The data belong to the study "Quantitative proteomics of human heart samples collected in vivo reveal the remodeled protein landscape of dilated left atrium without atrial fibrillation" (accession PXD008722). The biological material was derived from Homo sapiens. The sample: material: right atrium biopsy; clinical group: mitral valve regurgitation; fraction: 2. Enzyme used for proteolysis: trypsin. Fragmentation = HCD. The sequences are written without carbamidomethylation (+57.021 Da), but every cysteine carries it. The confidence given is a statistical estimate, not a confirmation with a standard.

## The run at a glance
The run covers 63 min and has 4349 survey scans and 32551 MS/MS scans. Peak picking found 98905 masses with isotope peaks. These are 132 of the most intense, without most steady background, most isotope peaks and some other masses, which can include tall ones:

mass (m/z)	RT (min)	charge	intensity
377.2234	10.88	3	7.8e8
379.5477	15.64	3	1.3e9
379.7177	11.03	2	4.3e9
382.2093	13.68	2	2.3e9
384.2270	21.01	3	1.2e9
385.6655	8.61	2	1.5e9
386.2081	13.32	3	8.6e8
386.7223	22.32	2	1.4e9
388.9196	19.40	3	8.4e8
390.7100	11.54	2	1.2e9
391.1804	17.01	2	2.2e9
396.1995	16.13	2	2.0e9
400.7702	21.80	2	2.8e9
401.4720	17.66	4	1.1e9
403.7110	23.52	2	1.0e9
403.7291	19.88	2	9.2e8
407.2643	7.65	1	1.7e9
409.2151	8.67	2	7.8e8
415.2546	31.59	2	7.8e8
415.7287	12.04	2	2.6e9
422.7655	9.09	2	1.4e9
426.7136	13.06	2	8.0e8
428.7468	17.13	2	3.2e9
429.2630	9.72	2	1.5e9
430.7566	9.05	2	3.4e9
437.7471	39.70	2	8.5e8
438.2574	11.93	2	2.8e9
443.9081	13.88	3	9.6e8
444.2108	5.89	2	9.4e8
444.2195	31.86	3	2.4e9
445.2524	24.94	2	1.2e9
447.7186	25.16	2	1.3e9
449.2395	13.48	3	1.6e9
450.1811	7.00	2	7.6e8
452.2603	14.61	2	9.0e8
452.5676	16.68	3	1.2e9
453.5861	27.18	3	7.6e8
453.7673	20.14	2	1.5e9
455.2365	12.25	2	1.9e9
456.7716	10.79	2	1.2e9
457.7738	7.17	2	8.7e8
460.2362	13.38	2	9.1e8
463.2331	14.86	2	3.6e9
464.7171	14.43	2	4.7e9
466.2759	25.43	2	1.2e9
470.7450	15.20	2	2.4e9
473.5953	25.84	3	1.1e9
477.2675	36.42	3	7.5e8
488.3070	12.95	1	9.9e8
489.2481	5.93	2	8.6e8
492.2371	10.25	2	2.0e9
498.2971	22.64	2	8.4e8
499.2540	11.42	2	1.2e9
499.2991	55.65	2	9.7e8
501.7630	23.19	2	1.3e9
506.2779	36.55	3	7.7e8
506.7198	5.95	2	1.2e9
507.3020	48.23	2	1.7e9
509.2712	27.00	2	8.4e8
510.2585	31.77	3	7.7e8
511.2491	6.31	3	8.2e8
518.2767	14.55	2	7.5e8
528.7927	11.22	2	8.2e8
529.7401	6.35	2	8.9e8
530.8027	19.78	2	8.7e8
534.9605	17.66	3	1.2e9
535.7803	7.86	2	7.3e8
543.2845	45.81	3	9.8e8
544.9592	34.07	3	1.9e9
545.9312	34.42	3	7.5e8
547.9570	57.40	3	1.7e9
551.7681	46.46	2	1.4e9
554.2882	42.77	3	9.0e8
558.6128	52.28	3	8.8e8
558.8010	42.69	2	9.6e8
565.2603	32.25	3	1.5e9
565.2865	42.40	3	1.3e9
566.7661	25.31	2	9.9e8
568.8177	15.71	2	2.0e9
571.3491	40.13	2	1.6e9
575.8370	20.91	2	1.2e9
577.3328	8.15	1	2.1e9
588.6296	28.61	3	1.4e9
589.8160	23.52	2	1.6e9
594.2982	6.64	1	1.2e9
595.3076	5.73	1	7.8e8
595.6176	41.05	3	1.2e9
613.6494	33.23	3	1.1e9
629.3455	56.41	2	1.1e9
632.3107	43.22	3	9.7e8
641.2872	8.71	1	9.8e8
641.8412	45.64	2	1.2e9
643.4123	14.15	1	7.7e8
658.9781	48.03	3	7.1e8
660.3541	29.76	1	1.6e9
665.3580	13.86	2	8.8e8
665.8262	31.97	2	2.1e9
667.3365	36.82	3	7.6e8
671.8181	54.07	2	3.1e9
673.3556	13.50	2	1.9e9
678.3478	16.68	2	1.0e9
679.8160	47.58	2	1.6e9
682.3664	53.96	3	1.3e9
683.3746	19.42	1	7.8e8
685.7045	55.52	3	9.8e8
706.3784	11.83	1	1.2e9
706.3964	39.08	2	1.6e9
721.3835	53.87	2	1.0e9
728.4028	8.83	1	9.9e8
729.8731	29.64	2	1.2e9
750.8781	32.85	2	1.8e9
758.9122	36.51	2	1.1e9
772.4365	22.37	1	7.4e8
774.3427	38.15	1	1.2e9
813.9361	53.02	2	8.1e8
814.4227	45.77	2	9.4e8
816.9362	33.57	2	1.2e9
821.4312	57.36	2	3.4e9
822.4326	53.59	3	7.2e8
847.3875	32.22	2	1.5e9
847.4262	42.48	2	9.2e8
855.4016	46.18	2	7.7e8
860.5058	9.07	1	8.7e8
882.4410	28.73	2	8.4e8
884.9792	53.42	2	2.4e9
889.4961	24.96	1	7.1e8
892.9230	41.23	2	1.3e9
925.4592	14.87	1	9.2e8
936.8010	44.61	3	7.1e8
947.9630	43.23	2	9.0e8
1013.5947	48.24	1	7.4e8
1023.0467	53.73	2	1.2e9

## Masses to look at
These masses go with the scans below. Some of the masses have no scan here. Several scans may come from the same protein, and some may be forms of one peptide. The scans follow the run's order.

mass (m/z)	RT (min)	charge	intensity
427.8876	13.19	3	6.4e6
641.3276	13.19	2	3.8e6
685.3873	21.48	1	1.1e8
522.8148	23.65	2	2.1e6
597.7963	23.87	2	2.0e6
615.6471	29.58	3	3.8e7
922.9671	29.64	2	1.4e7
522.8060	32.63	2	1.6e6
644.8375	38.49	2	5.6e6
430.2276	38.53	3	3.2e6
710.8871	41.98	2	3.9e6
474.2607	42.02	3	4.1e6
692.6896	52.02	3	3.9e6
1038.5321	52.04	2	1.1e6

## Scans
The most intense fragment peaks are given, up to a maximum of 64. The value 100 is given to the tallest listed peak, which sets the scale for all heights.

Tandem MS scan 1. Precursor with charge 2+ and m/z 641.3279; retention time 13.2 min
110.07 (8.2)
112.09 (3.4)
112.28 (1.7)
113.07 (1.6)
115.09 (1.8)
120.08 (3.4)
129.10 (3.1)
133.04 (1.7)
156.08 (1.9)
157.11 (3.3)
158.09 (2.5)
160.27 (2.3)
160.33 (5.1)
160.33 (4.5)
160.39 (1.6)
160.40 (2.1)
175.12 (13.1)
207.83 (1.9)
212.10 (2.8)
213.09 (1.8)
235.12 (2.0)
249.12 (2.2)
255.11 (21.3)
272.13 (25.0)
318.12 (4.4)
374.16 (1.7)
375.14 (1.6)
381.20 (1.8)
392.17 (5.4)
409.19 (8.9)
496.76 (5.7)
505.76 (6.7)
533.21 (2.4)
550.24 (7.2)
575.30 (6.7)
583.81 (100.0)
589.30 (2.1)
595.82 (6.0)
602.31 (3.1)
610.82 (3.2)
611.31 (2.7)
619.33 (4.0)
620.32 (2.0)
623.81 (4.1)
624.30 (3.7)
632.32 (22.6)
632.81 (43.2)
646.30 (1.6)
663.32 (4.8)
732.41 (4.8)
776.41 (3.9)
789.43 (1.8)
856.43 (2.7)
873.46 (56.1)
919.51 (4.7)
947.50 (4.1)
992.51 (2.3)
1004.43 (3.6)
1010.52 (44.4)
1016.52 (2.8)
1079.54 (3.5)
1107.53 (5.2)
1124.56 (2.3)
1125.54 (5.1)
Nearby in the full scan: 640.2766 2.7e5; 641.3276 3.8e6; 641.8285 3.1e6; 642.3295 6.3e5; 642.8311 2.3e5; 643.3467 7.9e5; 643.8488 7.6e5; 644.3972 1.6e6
Peaks accounted for: imm(H) (110.07) | imm(R-17) (112.09) | imm(C(cam)) (133.04) | y1-18 (157.11) | y1-17 (158.09) | y1 (175.12) | int HP (235.12) | b2-17 (255.11) | b2 (272.13) | y2-17 (318.12) | a3 (381.20) | b3-17 (392.17) | b3 (409.19) | y9-18(2+) (496.76) | y9(2+) (505.76) | y5-17 (533.21) | y5 (550.24) | y10-17(2+) (575.30) | y10(2+) (583.81) | b5-17 (602.31) | b5 (619.33) | p-18(2+) (632.32) | p-17(2+) (632.81) | y6-17 (646.30) | y6 (663.32) | b6 (732.41) | y7 (776.41) | b7 (789.43) | y8-17 (856.43) | y8 (873.46) | a9 (919.51) | b9 (947.50) | y9-18 (992.51) | y9 (1010.52) | a10 (1079.54) | b10 (1107.53)
Interpretation: DRHPLLGSACR
ID confidence: 0.99
Source protein: Perilipin-5 (PLIN5, Q00G26)

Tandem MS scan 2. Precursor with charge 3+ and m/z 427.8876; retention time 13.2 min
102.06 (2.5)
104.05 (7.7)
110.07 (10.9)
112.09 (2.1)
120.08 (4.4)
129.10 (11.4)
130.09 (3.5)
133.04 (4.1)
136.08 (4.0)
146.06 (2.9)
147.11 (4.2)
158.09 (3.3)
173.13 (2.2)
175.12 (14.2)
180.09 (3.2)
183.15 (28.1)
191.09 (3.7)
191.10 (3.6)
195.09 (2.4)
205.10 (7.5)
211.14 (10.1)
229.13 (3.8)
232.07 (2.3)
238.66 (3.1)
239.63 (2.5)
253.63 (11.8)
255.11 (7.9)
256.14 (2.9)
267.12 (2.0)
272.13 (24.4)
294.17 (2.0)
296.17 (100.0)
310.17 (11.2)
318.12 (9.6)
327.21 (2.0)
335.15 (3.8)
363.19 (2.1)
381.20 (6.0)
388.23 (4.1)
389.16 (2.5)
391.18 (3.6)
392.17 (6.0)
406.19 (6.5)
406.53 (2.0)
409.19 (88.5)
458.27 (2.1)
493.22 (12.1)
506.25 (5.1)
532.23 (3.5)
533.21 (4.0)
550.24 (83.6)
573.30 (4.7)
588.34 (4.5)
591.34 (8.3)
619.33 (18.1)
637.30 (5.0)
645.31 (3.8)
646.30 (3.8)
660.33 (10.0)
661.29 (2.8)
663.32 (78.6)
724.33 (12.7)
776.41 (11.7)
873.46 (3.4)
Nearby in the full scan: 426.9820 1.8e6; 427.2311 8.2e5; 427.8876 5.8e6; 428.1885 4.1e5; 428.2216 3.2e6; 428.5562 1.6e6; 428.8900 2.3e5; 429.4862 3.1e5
Same neutral mass as scan 1, in a different charge state and at about the same time. Shared peaks include scan 1's b2, b3, b5, y1, y5, y6, y7 and y8.
Peaks accounted for: imm(H) (110.07) | imm(R-17) (112.09) | imm(C(cam)) (133.04) | y1-17 (158.09) | y1 (175.12) | int PL-28 (183.15) | b3(2+) (205.10) | int PL (211.14) | int AC (232.07) | b4(2+) (253.63) | b2-17 (255.11) | b2 (272.13) | int RH (294.17) | b5(2+) (310.17) | y2-17 (318.12) | y2 (335.15) | a3 (381.20) | y3-17 (389.16) | b3-18 (391.18) | b3-17 (392.17) | y3 (406.19) | b3 (409.19) | y4 (493.22) | b4 (506.25) | y5-18 (532.23) | y5-17 (533.21) | y5 (550.24) | a5 (591.34) | b5 (619.33) | y6-18 (645.31) | y6-17 (646.30) | y6 (663.32) | y7 (776.41) | y8 (873.46)
Interpretation: DRHPLLGSACR
ID confidence: 0.99
Source protein: Perilipin-5 (PLIN5, Q00G26)

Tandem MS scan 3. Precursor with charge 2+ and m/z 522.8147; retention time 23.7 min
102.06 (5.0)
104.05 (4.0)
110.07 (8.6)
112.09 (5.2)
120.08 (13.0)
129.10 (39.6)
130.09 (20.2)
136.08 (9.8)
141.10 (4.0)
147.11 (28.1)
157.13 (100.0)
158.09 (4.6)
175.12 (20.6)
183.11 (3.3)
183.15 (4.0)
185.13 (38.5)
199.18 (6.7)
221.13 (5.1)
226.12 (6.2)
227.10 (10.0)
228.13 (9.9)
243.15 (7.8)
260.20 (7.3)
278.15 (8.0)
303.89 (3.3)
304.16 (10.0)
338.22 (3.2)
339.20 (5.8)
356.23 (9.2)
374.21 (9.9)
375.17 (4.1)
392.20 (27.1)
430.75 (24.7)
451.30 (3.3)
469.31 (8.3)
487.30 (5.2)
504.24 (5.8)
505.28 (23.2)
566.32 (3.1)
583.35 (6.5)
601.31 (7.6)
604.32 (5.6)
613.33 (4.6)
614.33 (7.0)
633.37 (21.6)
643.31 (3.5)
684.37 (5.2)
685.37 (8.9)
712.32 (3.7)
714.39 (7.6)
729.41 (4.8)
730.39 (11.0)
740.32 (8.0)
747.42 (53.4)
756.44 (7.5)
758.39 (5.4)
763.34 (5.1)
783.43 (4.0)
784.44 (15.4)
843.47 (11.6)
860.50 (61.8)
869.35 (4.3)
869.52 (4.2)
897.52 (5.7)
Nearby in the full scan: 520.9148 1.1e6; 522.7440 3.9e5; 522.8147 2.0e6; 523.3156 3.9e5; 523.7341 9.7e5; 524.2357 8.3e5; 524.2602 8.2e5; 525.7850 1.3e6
Peaks accounted for: imm(M) (104.05) | y1-18 (129.10) | y1-17 (130.09) | y1 (147.11) | a2 (157.13) | b2 (185.13) | int IN (228.13) | int NK (243.15) | y2 (278.15) | int INK (356.23) | y6(2+) (374.21) | y3-17 (375.17) | y3 (392.20) | y7(2+) (430.75) | int IINK (469.31) | y8(2+) (487.30) | y4 (505.28) | y5 (633.37) | y6-17 (730.39) | y6 (747.42) | y7-17 (843.47) | y7 (860.50)
Interpretation: AIINKINMK
ID confidence: 0.99
Source protein: Medium-chain acyl-CoA ligase ACSF2, mitochondrial (ACSF2, Q96CM8)

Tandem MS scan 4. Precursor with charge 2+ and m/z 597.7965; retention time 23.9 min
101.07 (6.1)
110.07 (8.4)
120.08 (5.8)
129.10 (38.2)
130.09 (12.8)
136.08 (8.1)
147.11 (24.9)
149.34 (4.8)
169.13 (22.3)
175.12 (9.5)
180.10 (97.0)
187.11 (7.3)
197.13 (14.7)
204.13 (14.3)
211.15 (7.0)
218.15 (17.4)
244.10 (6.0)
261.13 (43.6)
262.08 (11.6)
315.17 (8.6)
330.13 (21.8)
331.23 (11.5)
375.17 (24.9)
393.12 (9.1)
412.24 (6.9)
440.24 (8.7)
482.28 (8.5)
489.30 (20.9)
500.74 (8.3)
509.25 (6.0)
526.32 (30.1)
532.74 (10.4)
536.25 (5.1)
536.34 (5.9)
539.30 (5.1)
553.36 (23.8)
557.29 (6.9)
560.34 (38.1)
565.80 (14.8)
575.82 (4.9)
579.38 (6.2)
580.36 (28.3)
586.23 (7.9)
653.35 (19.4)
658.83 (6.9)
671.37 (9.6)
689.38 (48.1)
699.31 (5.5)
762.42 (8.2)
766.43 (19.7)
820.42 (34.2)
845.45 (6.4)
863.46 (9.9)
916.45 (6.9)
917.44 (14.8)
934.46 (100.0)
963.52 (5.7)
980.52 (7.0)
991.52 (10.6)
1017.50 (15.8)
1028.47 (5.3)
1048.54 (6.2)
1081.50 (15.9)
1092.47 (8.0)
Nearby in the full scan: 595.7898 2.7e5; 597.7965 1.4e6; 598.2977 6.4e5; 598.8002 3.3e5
Peaks accounted for: y1-18 (129.10) | y1-17 (130.09) | y1 (147.11) | b2-64 (197.13) | y2 (218.15) | b2 (261.13) | int M(ox)N (262.08) | y3 (331.23) | b3 (375.17) | int M(ox)NM (393.12) | y5 (489.30) | y10-17(2+) (532.74) | y6 (560.34) | p-64(2+) (565.80) | y7-18 (671.37) | y7 (689.38) | b7-64 (699.31) | y8 (820.42) | y9-18 (916.45) | y9-17 (917.44) | y9 (934.46) | y10-64 (1017.50) | y10 (1081.50)
Interpretation: IM(ox)NMEAGTLAK
ID confidence: 0.99
Source protein: Medium-chain acyl-CoA ligase ACSF2, mitochondrial (ACSF2, Q96CM8)
Apparently also in the isolation window: VDDVINVAGHR (2+, m/z 597.82): y1 (175.12) | b3 (330.13) | y4 (440.24) | y5 (539.30) | y6 (653.35) | y7 (766.43) | y9 (980.52)

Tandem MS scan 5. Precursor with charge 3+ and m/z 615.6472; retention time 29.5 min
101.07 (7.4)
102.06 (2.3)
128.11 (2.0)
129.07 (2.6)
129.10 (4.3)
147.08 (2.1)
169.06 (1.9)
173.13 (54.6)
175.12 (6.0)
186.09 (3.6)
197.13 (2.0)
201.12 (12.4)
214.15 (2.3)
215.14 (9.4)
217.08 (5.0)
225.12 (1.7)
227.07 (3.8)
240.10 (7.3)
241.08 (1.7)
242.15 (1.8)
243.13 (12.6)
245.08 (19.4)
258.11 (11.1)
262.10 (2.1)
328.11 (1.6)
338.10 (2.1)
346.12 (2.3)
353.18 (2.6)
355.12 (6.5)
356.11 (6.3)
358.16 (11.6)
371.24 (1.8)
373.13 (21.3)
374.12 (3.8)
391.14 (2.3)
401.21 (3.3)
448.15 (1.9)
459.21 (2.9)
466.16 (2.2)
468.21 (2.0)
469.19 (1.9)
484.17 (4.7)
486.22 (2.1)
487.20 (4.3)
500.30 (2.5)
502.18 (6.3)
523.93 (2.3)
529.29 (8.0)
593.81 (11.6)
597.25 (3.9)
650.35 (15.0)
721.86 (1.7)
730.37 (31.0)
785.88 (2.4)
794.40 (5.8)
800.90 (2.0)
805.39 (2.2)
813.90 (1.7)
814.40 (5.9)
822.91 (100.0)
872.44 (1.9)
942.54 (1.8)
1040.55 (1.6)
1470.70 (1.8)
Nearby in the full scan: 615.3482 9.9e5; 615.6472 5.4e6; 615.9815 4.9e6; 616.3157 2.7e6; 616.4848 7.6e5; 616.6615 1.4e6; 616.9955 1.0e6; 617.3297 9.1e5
Peaks accounted for: imm(Q) (101.07) | imm(E) (102.06) | a2 (173.13) | y1 (175.12) | int GQ (186.09) | int VP (197.13) | b2 (201.12) | int LE-28 (215.14) | int LE-18 (225.12) | int LE (243.13) | int GQC (346.12) | y3 (401.21) | y9(2+) (529.29) | y10(2+) (593.81) | y11(2+) (650.35) | y12-17(2+) (721.86) | y12(2+) (730.37) | y13-17(2+) (785.88) | y13(2+) (794.40) | y14-18(2+) (813.90) | y14-17(2+) (814.40) | y14(2+) (822.91) | y15(2+) (872.44) | y9-17 (1040.55)
Interpretation: TVGQCLETTAQRVPER
ID confidence: 0.99
Source protein: Medium-chain acyl-CoA ligase ACSF2, mitochondrial (ACSF2, Q96CM8)

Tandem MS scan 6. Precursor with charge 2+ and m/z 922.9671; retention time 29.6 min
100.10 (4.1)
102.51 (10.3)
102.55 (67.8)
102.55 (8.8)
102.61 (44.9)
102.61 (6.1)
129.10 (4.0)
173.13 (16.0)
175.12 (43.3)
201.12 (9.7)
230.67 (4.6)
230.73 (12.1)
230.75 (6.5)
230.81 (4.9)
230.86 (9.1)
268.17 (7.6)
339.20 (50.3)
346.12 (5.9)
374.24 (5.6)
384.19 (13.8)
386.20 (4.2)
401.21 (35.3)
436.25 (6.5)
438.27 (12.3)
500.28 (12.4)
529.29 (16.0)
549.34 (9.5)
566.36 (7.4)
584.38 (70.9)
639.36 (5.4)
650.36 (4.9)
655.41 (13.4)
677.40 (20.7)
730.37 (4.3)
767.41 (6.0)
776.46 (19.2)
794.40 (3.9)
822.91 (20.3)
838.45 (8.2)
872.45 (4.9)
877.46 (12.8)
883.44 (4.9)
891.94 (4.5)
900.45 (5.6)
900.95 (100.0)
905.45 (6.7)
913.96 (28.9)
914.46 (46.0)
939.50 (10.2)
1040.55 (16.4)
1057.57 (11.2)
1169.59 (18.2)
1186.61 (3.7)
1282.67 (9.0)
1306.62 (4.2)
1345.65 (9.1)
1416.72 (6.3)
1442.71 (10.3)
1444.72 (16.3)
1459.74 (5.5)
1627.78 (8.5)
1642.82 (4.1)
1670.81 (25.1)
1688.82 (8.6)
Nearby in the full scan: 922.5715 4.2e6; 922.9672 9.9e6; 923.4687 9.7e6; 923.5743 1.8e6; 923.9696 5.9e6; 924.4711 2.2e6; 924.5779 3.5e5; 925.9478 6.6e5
The same neutral mass as scan 5, at another charge and at about the same time. Recurring here: scan 5's y1, y3, y9(2+), y11(2+), y12(2+), y13(2+), y14(2+) and y15(2+).
Peaks accounted for: a2 (173.13) | y1 (175.12) | b2 (201.12) | int GQC (346.12) | y3-17 (384.19) | b4 (386.20) | y3 (401.21) | y4 (500.28) | y9(2+) (529.29) | y5-17 (639.36) | y11(2+) (650.36) | y12(2+) (730.37) | y6-17 (767.41) | y13(2+) (794.40) | y14(2+) (822.91) | y7-17 (838.45) | y15(2+) (872.45) | p-18(2+) (913.96) | p-17(2+) (914.46) | y8-17 (939.50) | y9-17 (1040.55) | y9 (1057.57) | y10-17 (1169.59) | y10 (1186.61) | y11-17 (1282.67) | b12 (1345.65) | a13 (1416.72) | y12-17 (1442.71) | b13 (1444.72) | y12 (1459.74) | y14-17 (1627.78) | a15 (1642.82) | b15 (1670.81)
Interpretation: TVGQCLETTAQRVPER
ID confidence: 0.99
Source protein: Medium-chain acyl-CoA ligase ACSF2, mitochondrial (ACSF2, Q96CM8)

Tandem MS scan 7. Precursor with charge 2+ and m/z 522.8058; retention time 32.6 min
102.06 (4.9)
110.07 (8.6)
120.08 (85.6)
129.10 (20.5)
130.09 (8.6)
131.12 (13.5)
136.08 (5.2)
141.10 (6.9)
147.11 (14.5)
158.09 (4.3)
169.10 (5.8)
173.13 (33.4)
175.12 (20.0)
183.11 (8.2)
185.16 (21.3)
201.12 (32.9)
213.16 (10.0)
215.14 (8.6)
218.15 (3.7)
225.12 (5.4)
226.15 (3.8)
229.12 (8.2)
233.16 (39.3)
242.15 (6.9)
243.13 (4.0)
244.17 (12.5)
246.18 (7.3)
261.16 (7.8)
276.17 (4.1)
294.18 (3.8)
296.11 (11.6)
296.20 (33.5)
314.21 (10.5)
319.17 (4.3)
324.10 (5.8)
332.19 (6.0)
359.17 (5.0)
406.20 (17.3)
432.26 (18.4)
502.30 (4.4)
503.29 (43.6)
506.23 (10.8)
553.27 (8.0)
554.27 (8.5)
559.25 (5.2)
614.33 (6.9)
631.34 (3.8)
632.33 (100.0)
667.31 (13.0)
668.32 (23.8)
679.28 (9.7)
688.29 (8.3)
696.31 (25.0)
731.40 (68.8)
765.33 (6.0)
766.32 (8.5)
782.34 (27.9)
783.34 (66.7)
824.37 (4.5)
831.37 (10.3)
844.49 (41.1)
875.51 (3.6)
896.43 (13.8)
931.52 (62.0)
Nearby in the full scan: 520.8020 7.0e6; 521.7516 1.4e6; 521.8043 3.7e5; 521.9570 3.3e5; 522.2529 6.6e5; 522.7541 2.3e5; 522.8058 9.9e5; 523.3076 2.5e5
Peaks accounted for: imm(E) (102.06) | y1-17 (158.09) | a2 (173.13) | y1 (175.12) | b2-18 (183.11) | int LV-28 (185.16) | b2 (201.12) | int LV (213.16) | int VE (229.12) | y2 (276.17) | b3-18 (296.20) | b3 (314.21) | y4 (432.26) | y5 (503.29) | y6-18 (614.33) | y6 (632.33) | y7 (731.40) | y8 (844.49) | y9 (931.52)
Interpretation: ISLVEAGVTR
ID confidence: 0.99
Source protein: D-ribitol-5-phosphate cytidylyltransferase (CRPPA, A4D126)

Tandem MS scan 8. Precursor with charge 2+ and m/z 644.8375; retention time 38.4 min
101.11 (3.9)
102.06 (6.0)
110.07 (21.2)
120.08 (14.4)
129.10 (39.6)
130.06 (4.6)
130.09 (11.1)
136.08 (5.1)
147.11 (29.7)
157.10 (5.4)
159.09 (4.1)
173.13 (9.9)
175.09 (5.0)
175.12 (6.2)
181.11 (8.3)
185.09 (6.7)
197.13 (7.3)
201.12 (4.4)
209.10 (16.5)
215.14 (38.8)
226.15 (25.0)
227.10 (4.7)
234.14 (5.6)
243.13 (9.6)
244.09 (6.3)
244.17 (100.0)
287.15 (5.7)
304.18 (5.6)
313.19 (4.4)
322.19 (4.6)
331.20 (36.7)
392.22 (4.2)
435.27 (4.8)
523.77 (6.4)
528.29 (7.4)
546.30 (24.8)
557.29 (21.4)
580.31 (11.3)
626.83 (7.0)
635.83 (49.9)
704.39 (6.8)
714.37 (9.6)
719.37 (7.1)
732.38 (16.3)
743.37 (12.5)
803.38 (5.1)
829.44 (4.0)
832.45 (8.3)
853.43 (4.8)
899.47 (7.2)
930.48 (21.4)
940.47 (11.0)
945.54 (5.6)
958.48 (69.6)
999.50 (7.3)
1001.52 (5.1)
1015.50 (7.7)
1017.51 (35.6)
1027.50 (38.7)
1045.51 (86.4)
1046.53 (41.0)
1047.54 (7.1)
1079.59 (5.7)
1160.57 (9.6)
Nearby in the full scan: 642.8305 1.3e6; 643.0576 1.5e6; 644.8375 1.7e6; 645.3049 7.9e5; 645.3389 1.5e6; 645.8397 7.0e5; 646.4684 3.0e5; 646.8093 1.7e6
Peaks accounted for: imm(K) (101.11) | a1 (102.06) | imm(F) (120.08) | y1-18 (129.10) | y1-17 (130.09) | y1 (147.11) | int SP-28 (157.10) | imm(W) (159.09) | int SP (185.09) | a2 (215.14) | y2-18 (226.15) | int PE (227.10) | b2 (243.13) | y2 (244.17) | int FR (304.18) | y3-18 (313.19) | y3 (331.20) | y8(2+) (523.77) | b4-18 (528.29) | b4 (546.30) | y5 (557.29) | y9(2+) (580.31) | p-18(2+) (635.83) | a5 (704.39) | b5-18 (714.37) | b5 (732.38) | y6 (743.37) | b6 (829.44) | y7 (899.47) | a7 (930.48) | b7-18 (940.47) | b7 (958.48) | a8 (1017.51) | b8-18 (1027.50) | b8 (1045.51)
Interpretation: EIFRWPESPK
ID confidence: 0.99
Source protein: Immunoglobulin delta heavy chain (P0DOX3) (or a close relative)

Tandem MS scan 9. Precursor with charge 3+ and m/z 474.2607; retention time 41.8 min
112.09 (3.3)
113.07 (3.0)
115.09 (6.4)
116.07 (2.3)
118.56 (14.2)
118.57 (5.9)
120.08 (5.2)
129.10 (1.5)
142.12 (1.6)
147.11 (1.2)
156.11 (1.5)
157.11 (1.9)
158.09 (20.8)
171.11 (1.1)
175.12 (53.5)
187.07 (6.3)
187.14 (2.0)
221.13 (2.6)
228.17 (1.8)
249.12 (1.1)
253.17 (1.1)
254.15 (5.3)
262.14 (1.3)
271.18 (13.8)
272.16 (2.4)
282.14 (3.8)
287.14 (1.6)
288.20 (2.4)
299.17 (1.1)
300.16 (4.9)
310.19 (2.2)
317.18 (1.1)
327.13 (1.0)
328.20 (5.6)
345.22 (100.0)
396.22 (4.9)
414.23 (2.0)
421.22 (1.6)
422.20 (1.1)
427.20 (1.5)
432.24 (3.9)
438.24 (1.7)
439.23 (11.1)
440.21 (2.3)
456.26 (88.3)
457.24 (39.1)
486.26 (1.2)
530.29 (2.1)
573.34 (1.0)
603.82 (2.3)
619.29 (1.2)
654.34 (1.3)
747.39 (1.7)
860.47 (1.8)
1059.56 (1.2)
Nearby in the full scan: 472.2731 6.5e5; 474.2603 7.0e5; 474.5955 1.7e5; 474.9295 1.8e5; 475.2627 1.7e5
Peaks accounted for: imm(F) (120.08) | y1-18 (129.10) | y1 (147.11) | a2 (187.14) | y2 (262.14) | y8-17(2+) (486.26) | y9(2+) (530.29) | y10(2+) (603.82) | y5 (619.29) | y11(2+) (654.34) | y6 (747.39) | y7 (860.47) | y9 (1059.56)
Interpretation: LTFAQLKEEVDK
ID confidence: 0.90
Source protein: Medium-chain acyl-CoA ligase ACSF2, mitochondrial (ACSF2, Q96CM8)

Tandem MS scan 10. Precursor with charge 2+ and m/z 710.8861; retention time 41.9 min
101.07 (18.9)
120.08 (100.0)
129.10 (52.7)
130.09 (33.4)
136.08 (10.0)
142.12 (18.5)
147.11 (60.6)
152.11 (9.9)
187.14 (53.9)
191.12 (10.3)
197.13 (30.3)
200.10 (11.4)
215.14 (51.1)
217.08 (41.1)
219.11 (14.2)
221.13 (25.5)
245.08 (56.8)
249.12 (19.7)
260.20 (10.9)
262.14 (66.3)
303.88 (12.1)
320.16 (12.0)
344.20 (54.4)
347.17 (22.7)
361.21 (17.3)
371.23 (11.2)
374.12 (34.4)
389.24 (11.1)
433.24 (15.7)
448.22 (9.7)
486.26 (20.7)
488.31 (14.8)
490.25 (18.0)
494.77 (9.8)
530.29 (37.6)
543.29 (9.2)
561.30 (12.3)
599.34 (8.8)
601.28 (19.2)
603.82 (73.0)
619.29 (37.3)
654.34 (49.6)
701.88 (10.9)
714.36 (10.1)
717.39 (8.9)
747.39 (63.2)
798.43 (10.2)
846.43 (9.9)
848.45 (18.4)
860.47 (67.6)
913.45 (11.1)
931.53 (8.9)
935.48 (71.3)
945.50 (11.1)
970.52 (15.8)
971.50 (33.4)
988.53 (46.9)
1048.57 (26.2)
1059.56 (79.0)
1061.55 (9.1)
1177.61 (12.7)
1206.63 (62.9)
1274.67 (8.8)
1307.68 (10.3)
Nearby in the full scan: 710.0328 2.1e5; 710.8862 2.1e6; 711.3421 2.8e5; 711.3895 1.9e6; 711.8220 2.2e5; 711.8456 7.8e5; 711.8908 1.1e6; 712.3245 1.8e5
The same neutral mass as scan 9, in a different charge state and at about the same time. Shared peaks include that scan's y2, y5, y6, y7, y9, y9(2+), y10(2+) and y11(2+).
Peaks accounted for: imm(Q) (101.07) | imm(F) (120.08) | y1-18 (129.10) | y1-17 (130.09) | y1 (147.11) | a2 (187.14) | int FA-28 (191.12) | b2-18 (197.13) | int AQ (200.10) | b2 (215.14) | int FA (219.11) | int TF-28 (221.13) | int TF (249.12) | y2 (262.14) | int TFA (320.16) | b3-18 (344.20) | int FAQ (347.17) | y3 (361.21) | int LKE (371.23) | b4 (433.24) | int TFAQ (448.22) | y8-17(2+) (486.26) | y4 (490.25) | y8(2+) (494.77) | y9(2+) (530.29) | b5-18 (543.29) | b5 (561.30) | y5-18 (601.28) | y10(2+) (603.82) | y5 (619.29) | y11(2+) (654.34) | p-18(2+) (701.88) | y6 (747.39) | y7 (860.47) | b8 (931.53) | y8-18 (970.52) | y8-17 (971.50) | y8 (988.53) | y9 (1059.56) | y10 (1206.63) | b11 (1274.67) | y11 (1307.68)
Interpretation: LTFAQLKEEVDK
ID confidence: 0.99
Source protein: Medium-chain acyl-CoA ligase ACSF2, mitochondrial (ACSF2, Q96CM8)
Apparently also in the isolation window: DEELSCTVVELK (2+, m/z 711.34): b2 (245.08) | y2 (260.20) | b3 (374.12) | y3 (389.24) | y4 (488.31) | y7 (848.45) | y8 (935.48) | y9 (1048.57) | y10 (1177.61)

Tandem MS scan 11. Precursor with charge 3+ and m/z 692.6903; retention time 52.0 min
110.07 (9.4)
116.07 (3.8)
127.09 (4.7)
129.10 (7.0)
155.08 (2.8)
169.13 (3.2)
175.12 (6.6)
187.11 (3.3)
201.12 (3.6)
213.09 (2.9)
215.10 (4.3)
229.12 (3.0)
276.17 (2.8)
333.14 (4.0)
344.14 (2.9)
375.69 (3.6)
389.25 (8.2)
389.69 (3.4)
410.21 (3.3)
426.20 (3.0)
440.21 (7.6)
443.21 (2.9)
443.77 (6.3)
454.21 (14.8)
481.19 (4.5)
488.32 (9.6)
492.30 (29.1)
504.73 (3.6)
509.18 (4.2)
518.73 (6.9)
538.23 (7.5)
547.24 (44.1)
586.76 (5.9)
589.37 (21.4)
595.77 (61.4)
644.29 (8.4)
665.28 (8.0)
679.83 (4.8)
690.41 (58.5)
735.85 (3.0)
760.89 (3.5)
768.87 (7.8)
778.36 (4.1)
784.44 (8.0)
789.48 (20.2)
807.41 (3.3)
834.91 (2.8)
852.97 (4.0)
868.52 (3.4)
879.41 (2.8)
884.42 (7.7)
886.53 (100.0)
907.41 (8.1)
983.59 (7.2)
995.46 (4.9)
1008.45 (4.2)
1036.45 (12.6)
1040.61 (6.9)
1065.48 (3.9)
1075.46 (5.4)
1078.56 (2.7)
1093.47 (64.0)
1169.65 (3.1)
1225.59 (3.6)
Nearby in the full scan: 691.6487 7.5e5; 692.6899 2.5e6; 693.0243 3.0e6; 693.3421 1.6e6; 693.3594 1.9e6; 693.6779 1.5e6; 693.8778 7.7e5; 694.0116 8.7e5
Peaks accounted for: int GP-28 (127.09) | int GP (155.08) | y1 (175.12) | int VT (201.12) | int DL (229.12) | y2 (276.17) | y3 (389.25) | y8(2+) (443.77) | y4 (488.32) | y9(2+) (492.30) | y5 (589.37) | y6 (690.41) | y7 (789.48) | y8-18 (868.52) | y8 (886.53) | y9 (983.59) | y10 (1040.61) | y11 (1169.65)
Interpretation: CDLYLLEEGPPVTTVLTR
ID confidence: 0.90
Source protein: Pyruvate dehydrogenase E1 component subunit alpha, testis-specific form, mitochondrial (PDHA2, P29803)

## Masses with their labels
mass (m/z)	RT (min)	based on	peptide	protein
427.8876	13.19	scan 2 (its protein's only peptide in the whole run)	DRHPLLGSACR	PLIN5 (rests on one peptide)
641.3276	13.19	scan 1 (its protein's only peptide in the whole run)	DRHPLLGSACR	PLIN5 (rests on one peptide)
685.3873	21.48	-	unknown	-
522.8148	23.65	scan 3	AIINKINMK	ACSF2
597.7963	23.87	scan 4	IM(ox)NMEAGTLAK	ACSF2
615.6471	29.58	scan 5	TVGQCLETTAQRVPER	ACSF2
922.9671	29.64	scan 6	TVGQCLETTAQRVPER	ACSF2
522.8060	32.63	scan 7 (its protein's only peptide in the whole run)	ISLVEAGVTR	CRPPA (rests on one peptide)
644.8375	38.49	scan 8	EIFRWPESPK	Immunoglobulin delta heavy chain (P0DOX3) (or a close relative)
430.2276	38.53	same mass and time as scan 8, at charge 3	EIFRWPESPK	Immunoglobulin delta heavy chain (P0DOX3) (or a close relative)
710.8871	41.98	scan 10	LTFAQLKEEVDK	ACSF2
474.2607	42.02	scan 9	LTFAQLKEEVDK	ACSF2
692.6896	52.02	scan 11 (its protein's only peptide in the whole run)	CDLYLLEEGPPVTTVLTR	PDHA2 (rests on one peptide)
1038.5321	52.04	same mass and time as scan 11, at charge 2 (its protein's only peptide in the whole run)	CDLYLLEEGPPVTTVLTR	PDHA2 (rests on one peptide)

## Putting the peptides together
- Scans 3, 4, 5, 6, 9 and 10: 4 peptides of Medium-chain acyl-CoA ligase ACSF2, mitochondrial (ACSF2, Q96CM8). These scans cover residues 73-88, 100-111, 394-402 and 444-454 of its 615 residues.